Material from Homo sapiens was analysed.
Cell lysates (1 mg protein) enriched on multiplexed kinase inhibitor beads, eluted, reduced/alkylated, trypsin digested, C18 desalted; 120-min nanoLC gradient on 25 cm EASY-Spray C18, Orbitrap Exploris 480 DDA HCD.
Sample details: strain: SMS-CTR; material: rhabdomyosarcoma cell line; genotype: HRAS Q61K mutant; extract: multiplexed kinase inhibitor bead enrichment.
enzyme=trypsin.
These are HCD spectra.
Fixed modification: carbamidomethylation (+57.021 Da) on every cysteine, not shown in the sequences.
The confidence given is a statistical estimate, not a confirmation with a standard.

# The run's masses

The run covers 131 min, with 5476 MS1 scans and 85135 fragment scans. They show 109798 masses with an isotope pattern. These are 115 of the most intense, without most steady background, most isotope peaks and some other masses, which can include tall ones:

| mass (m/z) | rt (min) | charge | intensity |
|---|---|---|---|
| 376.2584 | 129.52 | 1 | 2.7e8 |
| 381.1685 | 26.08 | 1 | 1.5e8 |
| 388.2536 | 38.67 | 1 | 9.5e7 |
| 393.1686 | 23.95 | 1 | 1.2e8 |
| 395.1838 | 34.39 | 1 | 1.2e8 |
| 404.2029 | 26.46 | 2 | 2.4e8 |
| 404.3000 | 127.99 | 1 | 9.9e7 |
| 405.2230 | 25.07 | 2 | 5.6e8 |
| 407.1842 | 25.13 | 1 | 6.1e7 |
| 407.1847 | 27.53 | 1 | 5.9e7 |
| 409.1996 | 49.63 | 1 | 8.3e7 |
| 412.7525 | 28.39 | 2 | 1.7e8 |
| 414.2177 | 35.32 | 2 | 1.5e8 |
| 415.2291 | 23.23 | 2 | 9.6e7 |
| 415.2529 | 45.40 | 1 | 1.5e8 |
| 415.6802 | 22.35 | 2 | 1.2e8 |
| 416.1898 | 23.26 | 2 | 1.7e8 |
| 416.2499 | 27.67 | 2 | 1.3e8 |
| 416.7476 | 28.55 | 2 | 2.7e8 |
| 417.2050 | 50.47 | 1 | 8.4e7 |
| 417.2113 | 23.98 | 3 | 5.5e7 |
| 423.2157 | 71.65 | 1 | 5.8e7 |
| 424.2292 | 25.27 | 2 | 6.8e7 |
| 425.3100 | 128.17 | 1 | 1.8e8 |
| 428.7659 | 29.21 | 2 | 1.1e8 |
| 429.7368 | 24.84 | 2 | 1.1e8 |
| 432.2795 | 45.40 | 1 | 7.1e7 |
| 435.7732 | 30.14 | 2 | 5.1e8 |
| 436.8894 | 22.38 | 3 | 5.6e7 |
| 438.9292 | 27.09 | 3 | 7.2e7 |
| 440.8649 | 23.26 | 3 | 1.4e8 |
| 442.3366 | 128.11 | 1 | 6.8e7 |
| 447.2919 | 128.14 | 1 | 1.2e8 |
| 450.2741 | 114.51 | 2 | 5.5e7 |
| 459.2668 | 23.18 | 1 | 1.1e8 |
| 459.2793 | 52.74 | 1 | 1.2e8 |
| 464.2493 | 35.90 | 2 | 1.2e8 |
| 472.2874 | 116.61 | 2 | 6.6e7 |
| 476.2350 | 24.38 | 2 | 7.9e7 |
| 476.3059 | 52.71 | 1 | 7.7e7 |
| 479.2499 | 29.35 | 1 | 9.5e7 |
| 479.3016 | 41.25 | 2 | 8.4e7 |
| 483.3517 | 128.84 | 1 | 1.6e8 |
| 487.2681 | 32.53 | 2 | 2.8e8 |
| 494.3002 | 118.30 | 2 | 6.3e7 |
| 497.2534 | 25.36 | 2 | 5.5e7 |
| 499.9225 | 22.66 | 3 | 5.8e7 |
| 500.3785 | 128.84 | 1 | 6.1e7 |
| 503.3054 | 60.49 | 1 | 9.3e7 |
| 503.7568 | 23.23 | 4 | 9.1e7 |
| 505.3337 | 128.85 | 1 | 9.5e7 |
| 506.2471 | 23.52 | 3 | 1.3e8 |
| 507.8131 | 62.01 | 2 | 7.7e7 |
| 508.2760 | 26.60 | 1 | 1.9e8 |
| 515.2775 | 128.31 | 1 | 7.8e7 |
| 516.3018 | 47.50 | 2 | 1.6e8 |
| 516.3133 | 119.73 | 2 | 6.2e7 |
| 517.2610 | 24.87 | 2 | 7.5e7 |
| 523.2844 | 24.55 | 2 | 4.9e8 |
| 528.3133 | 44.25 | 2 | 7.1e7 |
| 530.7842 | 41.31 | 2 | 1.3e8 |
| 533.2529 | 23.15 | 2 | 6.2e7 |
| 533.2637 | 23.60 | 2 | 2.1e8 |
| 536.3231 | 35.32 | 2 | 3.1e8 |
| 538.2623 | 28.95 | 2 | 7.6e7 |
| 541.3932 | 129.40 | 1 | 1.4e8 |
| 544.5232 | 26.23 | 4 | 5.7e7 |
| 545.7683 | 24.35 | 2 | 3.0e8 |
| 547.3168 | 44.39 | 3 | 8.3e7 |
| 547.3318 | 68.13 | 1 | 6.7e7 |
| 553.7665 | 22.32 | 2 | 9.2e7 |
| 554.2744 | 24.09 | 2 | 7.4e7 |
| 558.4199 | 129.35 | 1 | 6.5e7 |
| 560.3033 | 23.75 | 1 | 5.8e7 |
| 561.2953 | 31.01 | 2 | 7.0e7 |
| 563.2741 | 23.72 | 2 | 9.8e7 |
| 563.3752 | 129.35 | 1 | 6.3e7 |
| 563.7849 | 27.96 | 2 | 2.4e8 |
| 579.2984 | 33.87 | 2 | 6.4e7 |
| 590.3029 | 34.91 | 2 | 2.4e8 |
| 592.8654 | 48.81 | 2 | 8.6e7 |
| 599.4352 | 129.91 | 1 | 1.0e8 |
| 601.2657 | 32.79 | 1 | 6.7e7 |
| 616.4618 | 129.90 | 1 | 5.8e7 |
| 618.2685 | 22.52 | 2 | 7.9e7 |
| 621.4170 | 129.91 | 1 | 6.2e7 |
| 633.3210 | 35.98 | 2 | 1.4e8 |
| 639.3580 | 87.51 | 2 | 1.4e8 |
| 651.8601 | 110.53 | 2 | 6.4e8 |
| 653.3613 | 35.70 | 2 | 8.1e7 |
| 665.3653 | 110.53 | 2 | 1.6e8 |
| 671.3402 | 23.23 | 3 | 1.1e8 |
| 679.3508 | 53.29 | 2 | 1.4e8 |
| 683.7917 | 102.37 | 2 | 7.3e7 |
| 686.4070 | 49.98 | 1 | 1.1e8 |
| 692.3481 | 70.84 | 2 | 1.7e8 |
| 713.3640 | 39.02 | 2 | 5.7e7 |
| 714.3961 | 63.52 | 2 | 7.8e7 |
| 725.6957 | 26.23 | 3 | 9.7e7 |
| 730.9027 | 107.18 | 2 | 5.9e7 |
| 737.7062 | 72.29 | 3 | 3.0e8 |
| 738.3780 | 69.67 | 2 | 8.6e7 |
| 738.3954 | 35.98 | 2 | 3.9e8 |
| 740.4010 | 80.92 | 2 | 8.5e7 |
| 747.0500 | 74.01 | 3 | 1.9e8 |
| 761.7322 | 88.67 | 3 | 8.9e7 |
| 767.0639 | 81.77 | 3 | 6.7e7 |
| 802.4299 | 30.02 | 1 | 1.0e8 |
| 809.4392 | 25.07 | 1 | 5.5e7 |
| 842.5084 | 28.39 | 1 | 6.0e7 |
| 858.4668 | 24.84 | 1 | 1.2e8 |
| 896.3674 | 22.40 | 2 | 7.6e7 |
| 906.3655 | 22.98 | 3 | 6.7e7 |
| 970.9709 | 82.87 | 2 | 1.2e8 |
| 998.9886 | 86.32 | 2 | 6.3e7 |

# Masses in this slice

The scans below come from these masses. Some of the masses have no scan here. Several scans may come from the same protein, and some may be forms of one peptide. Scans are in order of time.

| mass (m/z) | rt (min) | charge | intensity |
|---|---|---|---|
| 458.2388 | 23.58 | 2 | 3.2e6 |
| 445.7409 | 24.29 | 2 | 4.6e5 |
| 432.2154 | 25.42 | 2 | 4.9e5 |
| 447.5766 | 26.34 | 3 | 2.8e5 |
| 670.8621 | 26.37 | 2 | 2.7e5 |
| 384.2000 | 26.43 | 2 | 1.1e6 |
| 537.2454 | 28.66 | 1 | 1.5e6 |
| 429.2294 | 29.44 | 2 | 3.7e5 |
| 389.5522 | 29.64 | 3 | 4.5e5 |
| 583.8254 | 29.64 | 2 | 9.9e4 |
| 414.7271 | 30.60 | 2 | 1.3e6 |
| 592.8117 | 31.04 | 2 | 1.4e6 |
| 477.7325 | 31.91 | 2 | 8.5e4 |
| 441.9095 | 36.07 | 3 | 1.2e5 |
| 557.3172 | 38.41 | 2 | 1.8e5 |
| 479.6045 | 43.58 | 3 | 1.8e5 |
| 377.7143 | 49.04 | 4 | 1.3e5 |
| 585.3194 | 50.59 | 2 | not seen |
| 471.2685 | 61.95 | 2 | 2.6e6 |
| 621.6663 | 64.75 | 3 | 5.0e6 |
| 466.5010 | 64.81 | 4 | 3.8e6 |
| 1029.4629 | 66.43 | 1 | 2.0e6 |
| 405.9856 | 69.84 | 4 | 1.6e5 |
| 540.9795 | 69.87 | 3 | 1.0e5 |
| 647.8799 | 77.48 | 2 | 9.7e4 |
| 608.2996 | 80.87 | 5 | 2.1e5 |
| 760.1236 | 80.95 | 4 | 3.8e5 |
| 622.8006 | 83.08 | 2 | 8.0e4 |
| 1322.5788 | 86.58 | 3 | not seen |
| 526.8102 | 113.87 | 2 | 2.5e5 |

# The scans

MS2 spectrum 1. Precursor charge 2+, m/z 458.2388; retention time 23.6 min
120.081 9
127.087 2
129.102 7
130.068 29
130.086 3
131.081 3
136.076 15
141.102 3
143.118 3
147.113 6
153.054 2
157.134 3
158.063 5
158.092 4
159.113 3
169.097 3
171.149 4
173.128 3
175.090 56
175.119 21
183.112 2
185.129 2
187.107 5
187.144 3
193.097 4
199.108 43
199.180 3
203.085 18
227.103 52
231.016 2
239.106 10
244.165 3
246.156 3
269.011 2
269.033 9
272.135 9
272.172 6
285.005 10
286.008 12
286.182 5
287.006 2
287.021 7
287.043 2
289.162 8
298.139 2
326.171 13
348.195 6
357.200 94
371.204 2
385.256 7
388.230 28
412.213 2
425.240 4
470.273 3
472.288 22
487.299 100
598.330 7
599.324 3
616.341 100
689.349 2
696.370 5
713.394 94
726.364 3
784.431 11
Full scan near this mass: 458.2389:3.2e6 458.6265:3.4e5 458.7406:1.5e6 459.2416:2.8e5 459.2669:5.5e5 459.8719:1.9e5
Ion assignments:
175.119	y1
289.162	y2
388.230	y3
487.299	y4
616.341	y5
713.394	y6
357.200	y6(2+)
784.431	y7
203.085	b2
158.092	y1-NH3
272.135	y2-NH3
371.204	y3-NH3
470.273	y4-NH3
598.330	y5-H2O
696.370	y6-NH3
348.195	y6-H2O(2+)
175.090	a2
141.102	internal-AP-CO
169.097	internal-AP
199.108	internal-PE-CO
227.103	internal-PE
298.139	internal-APE
326.171	internal-PEV
425.240	internal-PEVV
ID: MAPEVVNR
P(correct): 99%
Other contenders: n/a
From: Ribosomal protein S6 kinase alpha-3 (RPS6KA3, P51812) (or a close relative)

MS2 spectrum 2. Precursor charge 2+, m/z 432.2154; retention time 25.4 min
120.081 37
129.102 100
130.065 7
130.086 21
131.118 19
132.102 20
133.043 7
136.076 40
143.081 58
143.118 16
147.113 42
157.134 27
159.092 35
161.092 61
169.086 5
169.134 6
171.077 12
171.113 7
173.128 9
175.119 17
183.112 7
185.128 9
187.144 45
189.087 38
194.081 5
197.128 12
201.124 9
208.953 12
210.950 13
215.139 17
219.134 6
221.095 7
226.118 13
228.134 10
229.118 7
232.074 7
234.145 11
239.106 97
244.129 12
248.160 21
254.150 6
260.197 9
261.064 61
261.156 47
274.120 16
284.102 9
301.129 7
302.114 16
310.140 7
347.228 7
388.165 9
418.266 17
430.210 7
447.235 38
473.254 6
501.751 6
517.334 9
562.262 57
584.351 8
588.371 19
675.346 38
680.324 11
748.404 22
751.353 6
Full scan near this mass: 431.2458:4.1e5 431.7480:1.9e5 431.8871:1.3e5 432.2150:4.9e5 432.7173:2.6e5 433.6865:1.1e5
Ion assignments:
147.113	y1
261.156	y2
447.235	y3
562.262	y4
675.346	y5
189.087	b2
129.102	y1-H2O
130.086	y1-NH3
244.129	y2-NH3
430.210	y3-NH3
171.077	b2-H2O
161.092	a2
159.092	Imm-W
ID: STIDWNK
P(correct): 99%
Other contenders: n/a
From: Ribosomal protein S6 kinase alpha-3 (RPS6KA3, P51812) (or a close relative)

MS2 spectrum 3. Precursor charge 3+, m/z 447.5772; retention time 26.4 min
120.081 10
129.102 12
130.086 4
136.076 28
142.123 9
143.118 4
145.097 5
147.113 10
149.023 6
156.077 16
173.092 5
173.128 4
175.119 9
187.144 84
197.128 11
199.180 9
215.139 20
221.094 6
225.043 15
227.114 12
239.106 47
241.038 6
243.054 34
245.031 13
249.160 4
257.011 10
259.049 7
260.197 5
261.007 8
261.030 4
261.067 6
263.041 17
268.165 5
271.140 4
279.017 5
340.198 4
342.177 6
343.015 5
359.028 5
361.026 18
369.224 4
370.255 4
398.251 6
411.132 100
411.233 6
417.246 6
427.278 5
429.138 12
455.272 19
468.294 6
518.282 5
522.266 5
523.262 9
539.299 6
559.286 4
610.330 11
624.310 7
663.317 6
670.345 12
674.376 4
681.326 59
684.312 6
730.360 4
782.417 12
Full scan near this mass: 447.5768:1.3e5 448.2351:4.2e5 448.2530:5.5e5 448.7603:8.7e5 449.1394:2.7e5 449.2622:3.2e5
Ion assignments:
147.113	y1
260.197	y2
518.282	y4
674.376	y6
398.251	b4
455.272	b5
129.102	y1-H2O
130.086	y1-NH3
370.255	a4
427.278	a5
ID: RLGAGPDGVEEIK
P(correct): 85%
Other contenders: other - 15%
From: Ribosomal protein S6 kinase alpha-3 (RPS6KA3, P51812)

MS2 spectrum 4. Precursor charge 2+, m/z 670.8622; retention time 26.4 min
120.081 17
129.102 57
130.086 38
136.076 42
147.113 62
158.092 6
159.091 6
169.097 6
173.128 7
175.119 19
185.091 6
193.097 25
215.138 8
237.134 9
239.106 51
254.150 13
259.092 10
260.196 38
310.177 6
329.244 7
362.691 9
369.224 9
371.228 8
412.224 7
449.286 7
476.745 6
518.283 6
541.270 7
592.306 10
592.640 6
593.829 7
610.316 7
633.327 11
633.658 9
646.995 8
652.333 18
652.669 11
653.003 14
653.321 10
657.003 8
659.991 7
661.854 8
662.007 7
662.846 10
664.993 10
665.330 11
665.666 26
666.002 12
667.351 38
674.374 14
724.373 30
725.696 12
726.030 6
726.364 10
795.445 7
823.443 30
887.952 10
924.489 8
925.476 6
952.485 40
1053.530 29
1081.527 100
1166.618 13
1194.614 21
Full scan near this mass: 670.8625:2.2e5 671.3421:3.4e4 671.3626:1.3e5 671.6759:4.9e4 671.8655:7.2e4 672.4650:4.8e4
Same neutral mass as scan 3, at another charge and at about the same time. Shared peaks include that scan's y1, y2, y4 and y6.
Ion assignments:
147.113	y1
260.196	y2
518.283	y4
674.374	y6
667.351	b7
724.373	b8
362.691	b8(2+)
823.443	b9
412.224	b9(2+)
952.485	b10
476.745	b10(2+)
1081.527	b11
541.270	b11(2+)
1194.614	b12
129.102	y1-H2O
130.086	y1-NH3
371.228	y3-H2O
1053.530	y11-H2O
795.445	a9
924.489	a10
1166.618	a12
661.854	parent-H2O(2+)
259.092	internal-EE
ID: RLGAGPDGVEEIK
P(correct): 99%
Other contenders: n/a
From: Ribosomal protein S6 kinase alpha-3 (RPS6KA3, P51812)

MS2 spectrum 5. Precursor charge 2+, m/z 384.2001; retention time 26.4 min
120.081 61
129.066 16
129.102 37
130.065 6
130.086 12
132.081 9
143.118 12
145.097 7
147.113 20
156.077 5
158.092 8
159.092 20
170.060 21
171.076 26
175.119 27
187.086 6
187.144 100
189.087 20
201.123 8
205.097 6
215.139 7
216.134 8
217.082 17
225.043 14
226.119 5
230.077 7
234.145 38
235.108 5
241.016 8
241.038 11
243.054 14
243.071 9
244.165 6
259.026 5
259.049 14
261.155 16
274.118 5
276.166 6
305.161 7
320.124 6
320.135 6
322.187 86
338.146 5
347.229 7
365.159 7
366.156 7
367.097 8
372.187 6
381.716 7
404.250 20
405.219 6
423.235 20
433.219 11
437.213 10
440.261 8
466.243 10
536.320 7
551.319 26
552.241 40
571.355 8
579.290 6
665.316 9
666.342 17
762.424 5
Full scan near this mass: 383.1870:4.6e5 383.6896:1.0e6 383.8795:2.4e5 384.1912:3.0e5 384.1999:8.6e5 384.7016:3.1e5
Ion assignments:
147.113	y1
234.145	y2
347.229	y3
404.250	y4
551.319	y5
276.166	y5(2+)
666.342	y6
217.082	b2
129.102	y1-H2O
130.086	y1-NH3
216.134	y2-H2O
189.087	a2
320.124	internal-DFG
120.081	Imm-F
ID: TDFGLSK
P(correct): 99%
Other contenders: n/a
From: Ribosomal protein S6 kinase alpha-3 (RPS6KA3, P51812) (or a close relative)

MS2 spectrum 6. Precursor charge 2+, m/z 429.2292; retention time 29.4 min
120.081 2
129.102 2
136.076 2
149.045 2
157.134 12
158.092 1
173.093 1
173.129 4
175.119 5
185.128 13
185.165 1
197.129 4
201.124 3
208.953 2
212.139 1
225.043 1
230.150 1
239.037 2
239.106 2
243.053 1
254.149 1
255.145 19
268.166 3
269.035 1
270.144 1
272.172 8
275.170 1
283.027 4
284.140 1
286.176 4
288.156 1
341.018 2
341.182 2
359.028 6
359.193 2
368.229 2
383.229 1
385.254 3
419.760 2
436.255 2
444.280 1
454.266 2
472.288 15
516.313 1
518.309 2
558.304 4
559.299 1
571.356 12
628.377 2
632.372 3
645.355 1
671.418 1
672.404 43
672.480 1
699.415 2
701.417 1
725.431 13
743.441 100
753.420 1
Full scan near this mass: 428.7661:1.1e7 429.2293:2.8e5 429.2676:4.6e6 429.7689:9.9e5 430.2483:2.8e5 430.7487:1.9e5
Ion assignments: nothing assigned
ID: no peptide assigned

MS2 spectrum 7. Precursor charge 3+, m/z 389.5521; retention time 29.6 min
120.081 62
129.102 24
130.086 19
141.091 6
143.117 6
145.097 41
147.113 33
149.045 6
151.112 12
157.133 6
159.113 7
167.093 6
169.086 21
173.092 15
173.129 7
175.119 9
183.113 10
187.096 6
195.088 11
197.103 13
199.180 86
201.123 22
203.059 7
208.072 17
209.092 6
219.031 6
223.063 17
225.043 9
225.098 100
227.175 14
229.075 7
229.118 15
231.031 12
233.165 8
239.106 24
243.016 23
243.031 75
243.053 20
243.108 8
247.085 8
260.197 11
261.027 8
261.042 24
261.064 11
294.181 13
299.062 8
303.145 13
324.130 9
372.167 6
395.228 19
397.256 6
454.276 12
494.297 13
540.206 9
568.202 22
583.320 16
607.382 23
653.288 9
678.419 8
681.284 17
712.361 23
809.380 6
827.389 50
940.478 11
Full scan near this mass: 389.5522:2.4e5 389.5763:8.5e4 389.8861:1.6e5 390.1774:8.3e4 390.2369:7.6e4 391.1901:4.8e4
Ion assignments:
147.113	y1
260.197	y2
397.256	y3
454.276	y4
583.320	y5
712.361	y6
827.389	y7
940.478	y8
227.175	b2
129.102	y1-H2O
130.086	y1-NH3
809.380	y7-H2O
199.180	a2
324.130	internal-EGH
ID: ILLDEEGHIK
P(correct): 99%
Other contenders: n/a
From: Ribosomal protein S6 kinase alpha-3 (RPS6KA3, P51812) (or a close relative)

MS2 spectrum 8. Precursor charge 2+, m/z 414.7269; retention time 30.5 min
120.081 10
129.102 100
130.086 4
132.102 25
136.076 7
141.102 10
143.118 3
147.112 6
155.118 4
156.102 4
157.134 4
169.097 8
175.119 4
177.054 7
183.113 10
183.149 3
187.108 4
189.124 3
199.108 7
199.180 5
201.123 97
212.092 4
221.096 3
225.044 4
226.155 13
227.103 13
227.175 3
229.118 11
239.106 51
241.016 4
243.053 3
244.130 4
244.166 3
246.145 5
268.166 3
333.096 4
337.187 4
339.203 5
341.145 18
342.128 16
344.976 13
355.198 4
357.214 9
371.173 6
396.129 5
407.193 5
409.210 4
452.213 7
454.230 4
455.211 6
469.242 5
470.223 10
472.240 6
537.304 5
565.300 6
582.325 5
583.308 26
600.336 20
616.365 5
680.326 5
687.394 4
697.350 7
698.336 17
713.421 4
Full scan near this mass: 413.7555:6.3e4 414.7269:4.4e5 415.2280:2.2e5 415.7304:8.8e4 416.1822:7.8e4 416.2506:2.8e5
Ion assignments:
132.102	y1
246.145	y2
472.240	y4
600.336	y5
713.421	y6
229.118	b2
357.214	b3
583.308	b5
697.350	b6
454.230	y4-H2O
455.211	y4-NH3
582.325	y5-H2O
339.203	b3-H2O
565.300	b5-H2O
680.326	b6-NH3
201.123	a2
337.187	internal-KPE-H2O
341.145	internal-PEN
355.198	internal-KPE
469.242	internal-KPEN
ID: DLKPENI
P(correct): 30%
Other contenders: DLKPENL - 30%; DIKPENL - 30%
Mass alone cannot separate the I and L versions.
From: Ribosomal protein S6 kinase alpha-3 (RPS6KA3, P51812) (or a close relative)

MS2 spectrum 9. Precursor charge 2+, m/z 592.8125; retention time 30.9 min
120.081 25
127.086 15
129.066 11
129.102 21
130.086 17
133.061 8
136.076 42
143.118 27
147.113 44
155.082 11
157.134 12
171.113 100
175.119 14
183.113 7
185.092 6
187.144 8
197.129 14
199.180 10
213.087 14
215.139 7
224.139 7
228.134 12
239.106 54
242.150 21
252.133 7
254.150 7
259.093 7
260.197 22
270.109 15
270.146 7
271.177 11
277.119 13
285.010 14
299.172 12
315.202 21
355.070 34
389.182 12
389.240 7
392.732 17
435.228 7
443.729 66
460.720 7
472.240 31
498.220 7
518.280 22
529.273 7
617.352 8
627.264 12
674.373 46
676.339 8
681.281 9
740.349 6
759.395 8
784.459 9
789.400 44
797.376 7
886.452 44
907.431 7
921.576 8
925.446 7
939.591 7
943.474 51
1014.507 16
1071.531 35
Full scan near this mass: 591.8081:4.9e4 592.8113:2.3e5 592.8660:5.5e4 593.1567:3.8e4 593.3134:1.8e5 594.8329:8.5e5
Relative to scan 3, this peptide measures about 156.10 Da lighter. Shared peaks include that scan's y1, y2, y4 and y6. Shifted by that mass: that scan's b4 to 242.150 (b3 here), b5 to 299.172 (b4 here).
Ion assignments:
147.113	y1
260.197	y2
389.240	y3
518.280	y4
617.352	y5
674.373	y6
789.400	y7
886.452	y8
443.729	y8(2+)
943.474	y9
472.240	y9(2+)
1014.507	y10
1071.531	y11
171.113	b2
242.150	b3
299.172	b4
129.102	y1-H2O
130.086	y1-NH3
224.139	b3-H2O
143.118	a2
271.177	a4
127.086	internal-GP-CO
129.066	internal-GA
155.082	internal-GP
185.092	internal-PD-CO
213.087	internal-PD
259.093	internal-EE
270.109	internal-GPD
498.220	internal-PDGVE
627.264	internal-PDGVEE
ID: LGAGPDGVEEIK
P(correct): 99%
Other contenders: n/a
From: Ribosomal protein S6 kinase alpha-3 (RPS6KA3, P51812)

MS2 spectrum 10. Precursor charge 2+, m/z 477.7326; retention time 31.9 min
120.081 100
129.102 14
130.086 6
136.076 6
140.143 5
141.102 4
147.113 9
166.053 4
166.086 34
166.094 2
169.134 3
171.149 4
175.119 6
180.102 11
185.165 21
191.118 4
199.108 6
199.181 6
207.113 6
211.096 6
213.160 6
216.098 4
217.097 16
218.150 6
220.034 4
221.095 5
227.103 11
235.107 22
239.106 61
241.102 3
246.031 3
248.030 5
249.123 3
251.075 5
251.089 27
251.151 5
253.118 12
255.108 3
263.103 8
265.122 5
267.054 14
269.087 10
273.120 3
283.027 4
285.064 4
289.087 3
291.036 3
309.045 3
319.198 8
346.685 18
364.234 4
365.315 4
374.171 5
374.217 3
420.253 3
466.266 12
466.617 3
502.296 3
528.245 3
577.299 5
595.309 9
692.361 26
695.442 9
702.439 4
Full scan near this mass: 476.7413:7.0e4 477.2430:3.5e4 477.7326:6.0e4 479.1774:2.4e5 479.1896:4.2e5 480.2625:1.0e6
Ion assignments:
147.113	y1
218.150	y2
319.198	y3
466.266	y4
595.309	y5
692.361	y6
346.685	y6(2+)
263.103	b2
129.102	y1-H2O
130.086	y1-NH3
577.299	y5-H2O
235.107	a2
374.171	internal-PEF
120.081	Imm-F
ID: FDPEFTAK
P(correct): 99%
Other contenders: n/a
From: Ribosomal protein S6 kinase alpha-3 (RPS6KA3, P51812) (or a close relative)

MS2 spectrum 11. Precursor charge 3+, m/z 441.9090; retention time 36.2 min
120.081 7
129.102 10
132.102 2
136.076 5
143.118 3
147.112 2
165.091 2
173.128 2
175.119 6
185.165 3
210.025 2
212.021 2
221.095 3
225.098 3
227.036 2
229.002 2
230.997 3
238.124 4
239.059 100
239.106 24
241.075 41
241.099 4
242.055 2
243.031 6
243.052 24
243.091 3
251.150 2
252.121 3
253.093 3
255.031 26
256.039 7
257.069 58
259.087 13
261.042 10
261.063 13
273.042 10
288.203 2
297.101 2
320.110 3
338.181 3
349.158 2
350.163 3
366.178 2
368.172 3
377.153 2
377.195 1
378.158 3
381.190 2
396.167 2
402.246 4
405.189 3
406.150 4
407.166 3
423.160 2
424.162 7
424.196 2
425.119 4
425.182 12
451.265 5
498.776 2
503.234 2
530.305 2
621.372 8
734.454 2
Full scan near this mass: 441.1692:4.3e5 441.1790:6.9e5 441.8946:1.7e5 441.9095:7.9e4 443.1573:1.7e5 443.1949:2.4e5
Ion assignments:
175.119	y1
338.181	y2
451.265	y3
621.372	y5
734.454	y6
253.093	b2
366.178	b3
503.234	b4
252.121	b4(2+)
402.246	y7-H2O(2+)
225.098	a2
136.076	Imm-Y
ID: DHLHSLGIIYR
P(correct): 90%
Other contenders: n/a
From: Ribosomal protein S6 kinase alpha-3 (RPS6KA3, P51812) (or a close relative)

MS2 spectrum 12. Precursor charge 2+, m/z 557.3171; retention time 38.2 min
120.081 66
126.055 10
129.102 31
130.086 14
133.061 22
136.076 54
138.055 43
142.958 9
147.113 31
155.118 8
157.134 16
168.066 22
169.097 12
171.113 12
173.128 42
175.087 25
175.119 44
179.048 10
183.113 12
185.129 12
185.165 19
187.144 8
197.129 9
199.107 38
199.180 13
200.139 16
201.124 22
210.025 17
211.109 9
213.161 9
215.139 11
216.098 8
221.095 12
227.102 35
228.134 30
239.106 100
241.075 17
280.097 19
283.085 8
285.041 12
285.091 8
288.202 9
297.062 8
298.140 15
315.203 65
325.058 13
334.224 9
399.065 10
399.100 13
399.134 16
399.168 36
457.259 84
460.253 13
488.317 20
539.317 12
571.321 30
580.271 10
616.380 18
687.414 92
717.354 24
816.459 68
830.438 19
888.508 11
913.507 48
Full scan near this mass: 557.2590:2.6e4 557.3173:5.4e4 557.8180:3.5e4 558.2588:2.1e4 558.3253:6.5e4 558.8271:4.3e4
Ion assignments:
175.119	y1
288.202	y2
488.317	y4
616.380	y5
687.414	y6
816.459	y7
913.507	y8
457.259	y8(2+)
201.124	b2
183.113	b2-H2O
173.128	a2
298.140	internal-PEA
ID: LSPEAQSLLR
P(correct): 99%
Other contenders: n/a
From: Ribosomal protein S6 kinase alpha-3 (RPS6KA3, P51812)

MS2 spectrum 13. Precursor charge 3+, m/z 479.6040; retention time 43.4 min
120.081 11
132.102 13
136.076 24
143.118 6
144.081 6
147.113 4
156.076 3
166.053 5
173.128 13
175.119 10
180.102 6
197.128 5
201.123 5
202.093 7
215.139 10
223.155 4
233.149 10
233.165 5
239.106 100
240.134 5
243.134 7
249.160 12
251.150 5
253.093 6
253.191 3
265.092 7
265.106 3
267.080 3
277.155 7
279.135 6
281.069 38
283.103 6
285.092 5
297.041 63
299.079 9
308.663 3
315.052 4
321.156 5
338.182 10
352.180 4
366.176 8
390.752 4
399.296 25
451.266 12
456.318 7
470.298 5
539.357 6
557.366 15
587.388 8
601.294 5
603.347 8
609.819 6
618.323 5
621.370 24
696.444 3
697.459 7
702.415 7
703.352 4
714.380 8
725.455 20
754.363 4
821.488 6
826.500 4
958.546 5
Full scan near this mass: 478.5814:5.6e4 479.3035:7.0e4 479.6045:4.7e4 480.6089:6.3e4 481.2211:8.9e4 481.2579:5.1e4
Against scan 11, the neutral mass is about 113.09 Da heavier. Shared peaks include that scan's y1, y2, y3 and y5. Shifted by that mass, divided by the ion's charge: scan 11's b2 to 366.176 (b3 here), b4(2+) to 308.663 (b5(2+) here).
Ion assignments:
175.119	y1
338.182	y2
451.266	y3
621.370	y5
821.488	y7
958.546	y8
366.176	b3
240.134	b4(2+)
308.663	b5(2+)
703.352	b6
352.180	b6(2+)
321.156	y2-NH3
201.123	a2
136.076	Imm-Y
ID: LDHLHSLGIIYR
P(correct): 99%
Other contenders: n/a
From: Ribosomal protein S6 kinase alpha-3 (RPS6KA3, P51812) (or a close relative)

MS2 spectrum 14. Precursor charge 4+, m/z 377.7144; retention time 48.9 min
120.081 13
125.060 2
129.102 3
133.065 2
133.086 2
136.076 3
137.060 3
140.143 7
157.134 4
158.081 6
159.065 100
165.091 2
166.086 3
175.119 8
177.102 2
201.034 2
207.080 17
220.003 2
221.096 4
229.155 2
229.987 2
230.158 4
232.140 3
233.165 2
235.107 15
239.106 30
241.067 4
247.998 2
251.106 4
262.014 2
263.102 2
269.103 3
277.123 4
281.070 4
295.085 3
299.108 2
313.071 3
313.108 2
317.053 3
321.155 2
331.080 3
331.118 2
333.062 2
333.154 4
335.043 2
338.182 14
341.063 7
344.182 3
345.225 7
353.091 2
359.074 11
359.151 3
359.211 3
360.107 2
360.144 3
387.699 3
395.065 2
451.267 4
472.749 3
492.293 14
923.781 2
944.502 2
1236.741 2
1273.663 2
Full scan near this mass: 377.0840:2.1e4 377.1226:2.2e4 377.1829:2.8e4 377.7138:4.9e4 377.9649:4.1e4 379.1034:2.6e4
Compared with scan 13, the neutral mass is about 71.04 Da heavier. The peaks in common include scan 13's y1, y2 and y3. Moved by the same mass, divided by the ion's charge: that scan's b5(2+) to 344.182 (b6(2+) here), b6(2+) to 387.699 (b7(2+) here).
Ion assignments:
175.119	y1
338.182	y2
451.267	y3
344.182	b6(2+)
387.699	b7(2+)
944.502	b9
472.749	b9(2+)
321.155	y2-NH3
157.134	a2
136.076	Imm-Y
ID: ALDHLHSLGIIYR
P(correct): 90%
Other contenders: n/a
From: Ribosomal protein S6 kinase alpha-3 (RPS6KA3, P51812) (or a close relative)

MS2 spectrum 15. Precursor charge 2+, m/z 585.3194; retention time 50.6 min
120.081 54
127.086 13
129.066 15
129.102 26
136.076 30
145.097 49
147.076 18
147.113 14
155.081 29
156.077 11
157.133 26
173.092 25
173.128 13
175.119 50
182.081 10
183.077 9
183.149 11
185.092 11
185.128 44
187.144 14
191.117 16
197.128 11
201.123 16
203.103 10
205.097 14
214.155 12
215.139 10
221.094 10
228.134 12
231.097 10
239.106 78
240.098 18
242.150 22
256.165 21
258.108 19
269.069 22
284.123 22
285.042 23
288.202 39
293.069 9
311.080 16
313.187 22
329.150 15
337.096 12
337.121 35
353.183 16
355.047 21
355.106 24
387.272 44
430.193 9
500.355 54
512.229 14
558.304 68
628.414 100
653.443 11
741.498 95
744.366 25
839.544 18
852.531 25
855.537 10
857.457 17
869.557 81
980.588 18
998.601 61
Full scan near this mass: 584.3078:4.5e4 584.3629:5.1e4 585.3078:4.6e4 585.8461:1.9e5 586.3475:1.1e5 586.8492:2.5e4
Ion assignments:
147.113	y1
558.304	y4
744.366	y6
857.457	y7
185.128	b2
313.187	b3
129.102	y1-H2O
157.133	a2
ID: LAQLADPWQK
P(correct): 75%
Other contenders: other - 25%
From: Ribosomal protein S6 kinase alpha-3 (RPS6KA3, P51812), if the peptide is right

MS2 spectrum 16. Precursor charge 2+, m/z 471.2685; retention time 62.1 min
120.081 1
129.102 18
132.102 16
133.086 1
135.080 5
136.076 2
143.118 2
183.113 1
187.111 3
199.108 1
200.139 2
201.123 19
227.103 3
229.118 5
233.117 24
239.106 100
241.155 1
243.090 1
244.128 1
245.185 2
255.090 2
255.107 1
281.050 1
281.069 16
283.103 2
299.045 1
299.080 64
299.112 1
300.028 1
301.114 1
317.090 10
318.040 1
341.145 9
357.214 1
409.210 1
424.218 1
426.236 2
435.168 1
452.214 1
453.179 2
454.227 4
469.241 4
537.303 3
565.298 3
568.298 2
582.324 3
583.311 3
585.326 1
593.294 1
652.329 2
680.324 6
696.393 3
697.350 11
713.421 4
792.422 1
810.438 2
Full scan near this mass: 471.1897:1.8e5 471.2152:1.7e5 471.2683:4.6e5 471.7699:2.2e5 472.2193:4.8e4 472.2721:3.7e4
Ion assignments:
132.102	y1
245.185	y2
585.326	y5
713.421	y6
229.118	b2
357.214	b3
583.311	b5
697.350	b6
810.438	b7
568.298	y5-NH3
696.393	y6-NH3
565.298	b5-H2O
680.324	b6-NH3
792.422	b7-H2O
201.123	a2
341.145	internal-PEN
454.227	internal-PENI
469.241	internal-KPEN
ID: DLKPENIL
P(correct): 25%
Other contenders: DLKPENLL - 25%; DIKPENLL - 25%; DLKPENLI - 25%
Mass alone cannot separate the I and L versions.
From: Ribosomal protein S6 kinase alpha-3 (RPS6KA3, P51812) (or a close relative)

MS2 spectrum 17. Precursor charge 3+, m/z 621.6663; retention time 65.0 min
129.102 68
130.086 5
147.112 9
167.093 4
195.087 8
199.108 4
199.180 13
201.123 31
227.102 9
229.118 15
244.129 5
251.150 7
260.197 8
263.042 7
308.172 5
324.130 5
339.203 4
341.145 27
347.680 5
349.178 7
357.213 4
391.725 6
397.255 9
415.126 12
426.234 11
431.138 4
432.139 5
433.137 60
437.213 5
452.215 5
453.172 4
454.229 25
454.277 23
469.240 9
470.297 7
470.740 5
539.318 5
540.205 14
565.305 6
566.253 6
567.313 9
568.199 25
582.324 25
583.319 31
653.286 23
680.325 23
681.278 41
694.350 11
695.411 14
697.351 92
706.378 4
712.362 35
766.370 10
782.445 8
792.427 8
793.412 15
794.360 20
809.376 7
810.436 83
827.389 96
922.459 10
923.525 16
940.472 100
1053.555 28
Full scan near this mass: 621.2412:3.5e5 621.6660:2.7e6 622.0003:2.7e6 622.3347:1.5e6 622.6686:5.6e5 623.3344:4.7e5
Compared with scan 7, this peptide measures about 696.34 Da heavier. The peaks in common include scan 7's y1, y2, y3, y4, y6, y7 and y8. Moved by the same mass: scan 7's b2 to 923.525 (b8 here).
Ion assignments:
147.112	y1
260.197	y2
397.255	y3
454.277	y4
712.362	y6
827.389	y7
940.472	y8
470.740	y8(2+)
1053.555	y9
229.118	b2
357.213	b3
697.351	b6
349.178	b6(2+)
810.436	b7
923.525	b8
129.102	y1-H2O
130.086	y1-NH3
694.350	y6-H2O
347.680	y6-H2O(2+)
809.376	y7-H2O
922.459	y8-H2O
339.203	b3-H2O
680.325	b6-NH3
792.427	b7-H2O
793.412	b7-NH3
567.313	b10-H2O(2+)
201.123	a2
782.445	a7
167.093	internal-GH-CO
195.087	internal-GH
199.108	internal-PE-CO
227.102	internal-PE
251.150	internal-HI
308.172	internal-GHI
324.130	internal-EGH
341.145	internal-PEN
431.138	internal-DEEG
437.213	internal-EGHI
453.172	internal-EEGH
454.229	internal-PENI
469.240	internal-KPEN
ID: DLKPENILLDEEGHIK
P(correct): 99%
Other contenders: n/a
From: Ribosomal protein S6 kinase alpha-3 (RPS6KA3, P51812) (or a close relative)

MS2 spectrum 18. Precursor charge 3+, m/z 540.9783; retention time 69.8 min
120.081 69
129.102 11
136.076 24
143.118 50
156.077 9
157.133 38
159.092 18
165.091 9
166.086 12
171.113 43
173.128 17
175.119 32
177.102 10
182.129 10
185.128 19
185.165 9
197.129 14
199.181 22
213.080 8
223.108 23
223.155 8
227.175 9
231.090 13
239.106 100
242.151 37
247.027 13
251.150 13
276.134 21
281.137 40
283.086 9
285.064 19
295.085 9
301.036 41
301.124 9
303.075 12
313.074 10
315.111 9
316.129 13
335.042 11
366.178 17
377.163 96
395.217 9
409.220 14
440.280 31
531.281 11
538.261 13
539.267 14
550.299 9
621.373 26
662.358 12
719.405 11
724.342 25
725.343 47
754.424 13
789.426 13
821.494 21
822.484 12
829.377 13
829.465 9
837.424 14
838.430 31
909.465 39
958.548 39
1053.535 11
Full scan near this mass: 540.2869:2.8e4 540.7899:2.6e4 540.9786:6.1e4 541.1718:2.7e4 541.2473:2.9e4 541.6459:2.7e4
Relative to scan 13, this peptide measures about 184.12 Da heavier. Shared peaks include that scan's y1, y5, y7 and y8. Shifted by that mass: that scan's b3 to 550.299 (b5 here).
Ion assignments:
175.119	y1
621.373	y5
821.494	y7
958.548	y8
662.358	y11(2+)
754.424	y13(2+)
185.128	b2
550.299	b5
157.133	a2
136.076	Imm-Y
ID: LALDHLHSLGIIYR
P(correct): 99%
Other contenders: n/a
From: Ribosomal protein S6 kinase alpha-3 (RPS6KA3, P51812) (or a close relative)

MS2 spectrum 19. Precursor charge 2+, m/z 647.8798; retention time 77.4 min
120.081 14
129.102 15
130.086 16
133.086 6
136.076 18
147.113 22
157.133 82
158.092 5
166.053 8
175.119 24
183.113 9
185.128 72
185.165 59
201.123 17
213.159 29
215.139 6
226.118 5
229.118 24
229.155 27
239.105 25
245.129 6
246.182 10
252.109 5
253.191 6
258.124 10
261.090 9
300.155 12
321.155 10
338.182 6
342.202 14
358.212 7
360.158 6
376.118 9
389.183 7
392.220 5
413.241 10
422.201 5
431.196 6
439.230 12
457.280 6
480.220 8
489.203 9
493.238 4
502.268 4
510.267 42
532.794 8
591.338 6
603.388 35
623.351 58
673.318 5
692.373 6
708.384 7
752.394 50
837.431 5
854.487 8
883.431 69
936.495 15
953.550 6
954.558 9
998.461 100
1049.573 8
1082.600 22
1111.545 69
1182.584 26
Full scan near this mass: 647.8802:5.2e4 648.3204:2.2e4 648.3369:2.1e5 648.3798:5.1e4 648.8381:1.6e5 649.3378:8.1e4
Ion assignments:
147.113	y1
246.182	y2
603.388	y5
854.487	y7
953.550	y8
1082.600	y9
591.338	y10(2+)
213.159	b2
342.202	b3
692.373	b6
936.495	b8
1049.573	b9
129.102	y1-H2O
130.086	y1-NH3
229.155	y2-NH3
532.794	y9-H2O(2+)
185.165	a2
358.212	internal-PFI
457.280	internal-PFIV
480.220	internal-EVNH
120.081	Imm-F
ID: LVEVNHPFIVK
P(correct): 99%
Other contenders: n/a
From: Ribosomal protein S6 kinase alpha-3 (RPS6KA3, P51812) (or a close relative)

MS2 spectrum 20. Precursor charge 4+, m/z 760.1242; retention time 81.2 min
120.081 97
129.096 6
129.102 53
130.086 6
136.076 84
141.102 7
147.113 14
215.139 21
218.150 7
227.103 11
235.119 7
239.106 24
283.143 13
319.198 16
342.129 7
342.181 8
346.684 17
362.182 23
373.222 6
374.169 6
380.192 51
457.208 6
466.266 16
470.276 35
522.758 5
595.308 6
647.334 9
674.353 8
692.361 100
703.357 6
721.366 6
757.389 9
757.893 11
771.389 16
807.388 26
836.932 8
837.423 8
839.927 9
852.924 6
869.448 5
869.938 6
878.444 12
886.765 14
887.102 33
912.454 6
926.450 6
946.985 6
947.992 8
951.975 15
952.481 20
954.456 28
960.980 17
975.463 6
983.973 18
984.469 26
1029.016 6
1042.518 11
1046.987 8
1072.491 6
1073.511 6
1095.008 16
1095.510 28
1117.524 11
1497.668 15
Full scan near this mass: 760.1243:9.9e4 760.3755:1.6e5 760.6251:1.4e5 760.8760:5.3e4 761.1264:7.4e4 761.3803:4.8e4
Against scan 10, the neutral mass is about 2083.02 Da heavier. The peaks in common include scan 10's y1, y2, y3, y4, y5, y6 and y6(2+).
Ion assignments:
147.113	y1
218.150	y2
319.198	y3
466.266	y4
595.308	y5
692.361	y6
346.684	y6(2+)
807.388	y7
954.456	y8
1117.524	y9
1095.008	y19(2+)
886.765	y23(3+)
380.192	b3
721.366	b6
836.932	b15(2+)
960.980	b17(2+)
1042.518	b18(2+)
129.102	y1-H2O
130.086	y1-NH3
674.353	y6-H2O
362.182	b3-H2O
703.357	b6-H2O
878.444	b16-H2O(2+)
951.975	b17-H2O(2+)
215.139	a2
227.103	internal-PE
235.119	internal-HP
342.129	internal-PED
342.181	internal-PPF
373.222	internal-PFK
374.169	internal-PEF
470.276	internal-PPFK
120.081	Imm-F
136.076	Imm-Y
887.102	y23(3+)+i
952.481	b17-H2O(2+)+i
1095.510	y19(2+)+i
ID: EIHPPFKPATGRPEDTFYFDPEFTAK
P(correct): 99%
Other contenders: n/a
From: Ribosomal protein S6 kinase alpha-3 (RPS6KA3, P51812)

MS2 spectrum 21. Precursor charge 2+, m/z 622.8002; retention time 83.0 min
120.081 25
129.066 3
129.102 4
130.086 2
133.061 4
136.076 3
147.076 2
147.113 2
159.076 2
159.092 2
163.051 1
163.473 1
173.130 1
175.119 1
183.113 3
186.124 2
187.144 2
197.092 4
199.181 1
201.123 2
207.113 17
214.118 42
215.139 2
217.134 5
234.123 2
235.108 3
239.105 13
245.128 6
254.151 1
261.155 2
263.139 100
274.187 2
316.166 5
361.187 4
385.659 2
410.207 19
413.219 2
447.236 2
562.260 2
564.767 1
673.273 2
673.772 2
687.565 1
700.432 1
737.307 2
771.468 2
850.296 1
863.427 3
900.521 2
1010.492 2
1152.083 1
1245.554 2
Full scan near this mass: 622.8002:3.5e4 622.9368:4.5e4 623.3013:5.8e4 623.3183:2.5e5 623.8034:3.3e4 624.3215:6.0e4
Relative to scan 2, the neutral mass is about 381.17 Da heavier. Recurring here: scan 2's y1, y2, y3 and y4.
Ion assignments:
147.113	y1
261.155	y2
447.236	y3
562.260	y4
863.427	y7
1010.492	y8
235.108	b2
129.102	y1-H2O
130.086	y1-NH3
207.113	a2
120.081	Imm-F
159.092	Imm-W
ID: SFFSTIDWNK
P(correct): 90%
Other contenders: n/a
From: Ribosomal protein S6 kinase alpha-3 (RPS6KA3, P51812)

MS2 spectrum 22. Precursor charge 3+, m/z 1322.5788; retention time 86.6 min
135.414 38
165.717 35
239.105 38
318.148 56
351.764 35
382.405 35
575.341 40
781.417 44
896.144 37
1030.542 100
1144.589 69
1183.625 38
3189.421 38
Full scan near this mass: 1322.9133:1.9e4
Ion assignments:
575.341	y5
1030.542	y9
1144.589	y10
318.148	b3
ID: M(+15.99)AVESPSDSAENGQQIMDEPMGEEEINPQTEEVSIK at M+1
P(correct): 25%
Other contenders: M(+15.99)AVESPSDSAEN(+0.98)GQQIMDEPMGEEEINPQTEEVSIK - 25%; other - 50%
Deamidation and a 13C precursor both add about 1 Da.
From: Ribosomal protein S6 kinase alpha-3 (RPS6KA3, P51812), if the peptide is right

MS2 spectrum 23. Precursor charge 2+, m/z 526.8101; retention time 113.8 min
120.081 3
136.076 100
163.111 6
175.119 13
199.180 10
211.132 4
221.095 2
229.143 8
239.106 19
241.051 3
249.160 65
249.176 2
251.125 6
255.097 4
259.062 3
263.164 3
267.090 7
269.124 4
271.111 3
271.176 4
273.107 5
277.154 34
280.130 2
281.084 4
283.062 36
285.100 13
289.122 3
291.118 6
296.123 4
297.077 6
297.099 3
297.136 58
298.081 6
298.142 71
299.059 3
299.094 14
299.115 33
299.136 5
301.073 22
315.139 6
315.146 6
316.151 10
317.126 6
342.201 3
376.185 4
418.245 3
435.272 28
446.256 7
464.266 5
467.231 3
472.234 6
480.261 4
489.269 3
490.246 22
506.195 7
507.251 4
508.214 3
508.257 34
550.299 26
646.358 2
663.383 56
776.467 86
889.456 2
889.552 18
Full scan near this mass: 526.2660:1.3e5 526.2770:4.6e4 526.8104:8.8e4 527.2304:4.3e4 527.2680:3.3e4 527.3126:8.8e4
Ion assignments:
175.119	y1
435.272	y3
550.299	y4
663.383	y5
776.467	y6
889.552	y7
277.154	b2
271.176	y2-NH3
418.245	y3-NH3
646.358	y5-NH3
249.160	a2
342.201	internal-ILD
376.185	internal-LDF
489.269	internal-ILDF
120.081	Imm-F
136.076	Imm-Y
ID: YLILDFLR
P(correct): 99%
Other contenders: n/a
From: Ribosomal protein S6 kinase alpha-3 (RPS6KA3, P51812) (or a close relative)

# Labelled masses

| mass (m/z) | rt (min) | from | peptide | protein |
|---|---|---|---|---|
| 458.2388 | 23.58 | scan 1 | MAPEVVNR | RPS6KA3 (or a close relative) |
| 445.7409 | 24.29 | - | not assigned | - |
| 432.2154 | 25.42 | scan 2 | STIDWNK | RPS6KA3 (or a close relative) |
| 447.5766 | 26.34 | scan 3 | RLGAGPDGVEEIK | RPS6KA3 |
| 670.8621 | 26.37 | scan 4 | RLGAGPDGVEEIK | RPS6KA3 |
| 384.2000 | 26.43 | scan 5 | TDFGLSK | RPS6KA3 (or a close relative) |
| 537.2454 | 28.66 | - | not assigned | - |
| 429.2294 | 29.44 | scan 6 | not assigned | - |
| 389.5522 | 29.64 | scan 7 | ILLDEEGHIK | RPS6KA3 (or a close relative) |
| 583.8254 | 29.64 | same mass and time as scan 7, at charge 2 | ILLDEEGHIK | RPS6KA3 (or a close relative) |
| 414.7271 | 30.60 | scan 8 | DLKPENI (I or L uncertain) | RPS6KA3 (or a close relative) |
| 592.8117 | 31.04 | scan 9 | LGAGPDGVEEIK | RPS6KA3 |
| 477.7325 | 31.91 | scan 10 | FDPEFTAK | RPS6KA3 (or a close relative) |
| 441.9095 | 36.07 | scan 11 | DHLHSLGIIYR | RPS6KA3 (or a close relative) |
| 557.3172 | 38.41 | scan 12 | LSPEAQSLLR | RPS6KA3 |
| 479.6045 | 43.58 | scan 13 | LDHLHSLGIIYR | RPS6KA3 (or a close relative) |
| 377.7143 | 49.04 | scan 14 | ALDHLHSLGIIYR | RPS6KA3 (or a close relative) |
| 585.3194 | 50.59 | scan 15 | LAQLADPWQK (uncertain) | RPS6KA3, if the peptide is right |
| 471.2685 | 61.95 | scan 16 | DLKPENIL (I or L uncertain) | RPS6KA3 (or a close relative) |
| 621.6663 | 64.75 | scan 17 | DLKPENILLDEEGHIK | RPS6KA3 (or a close relative) |
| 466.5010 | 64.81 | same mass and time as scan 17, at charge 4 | DLKPENILLDEEGHIK | RPS6KA3 (or a close relative) |
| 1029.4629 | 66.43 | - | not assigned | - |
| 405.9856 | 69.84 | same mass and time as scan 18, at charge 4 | LALDHLHSLGIIYR | RPS6KA3 (or a close relative) |
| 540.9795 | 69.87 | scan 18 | LALDHLHSLGIIYR | RPS6KA3 (or a close relative) |
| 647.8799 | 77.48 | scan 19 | LVEVNHPFIVK | RPS6KA3 (or a close relative) |
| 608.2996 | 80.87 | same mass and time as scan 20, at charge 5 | EIHPPFKPATGRPEDTFYFDPEFTAK | RPS6KA3 |
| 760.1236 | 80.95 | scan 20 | EIHPPFKPATGRPEDTFYFDPEFTAK | RPS6KA3 |
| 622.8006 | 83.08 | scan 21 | SFFSTIDWNK | RPS6KA3 |
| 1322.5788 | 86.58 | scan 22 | M(+15.99)AVESPSDSAENGQQIMDEPMGEEEINPQTEEVSIK at M+1 (only a guess) | RPS6KA3, if the peptide is right |
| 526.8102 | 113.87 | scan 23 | YLILDFLR | RPS6KA3 (or a close relative) |

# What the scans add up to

- Scans 1, 2, 3, 4, 5, 7, 8, 9, 10, 11, 12, 13, 14, 16, 17, 18, 19, 20, 21 and 23: 19 peptides of Ribosomal protein S6 kinase alpha-3 (RPS6KA3, P51812). These scans cover residues 122-132, 144-151, 179-208, 210-216, 235-242, 291-300, 310-322, 325-334 and 339-364 of its 740 residues. 14 of the peptides could also come from a close relative. Scans 15 and 22 may belong here too.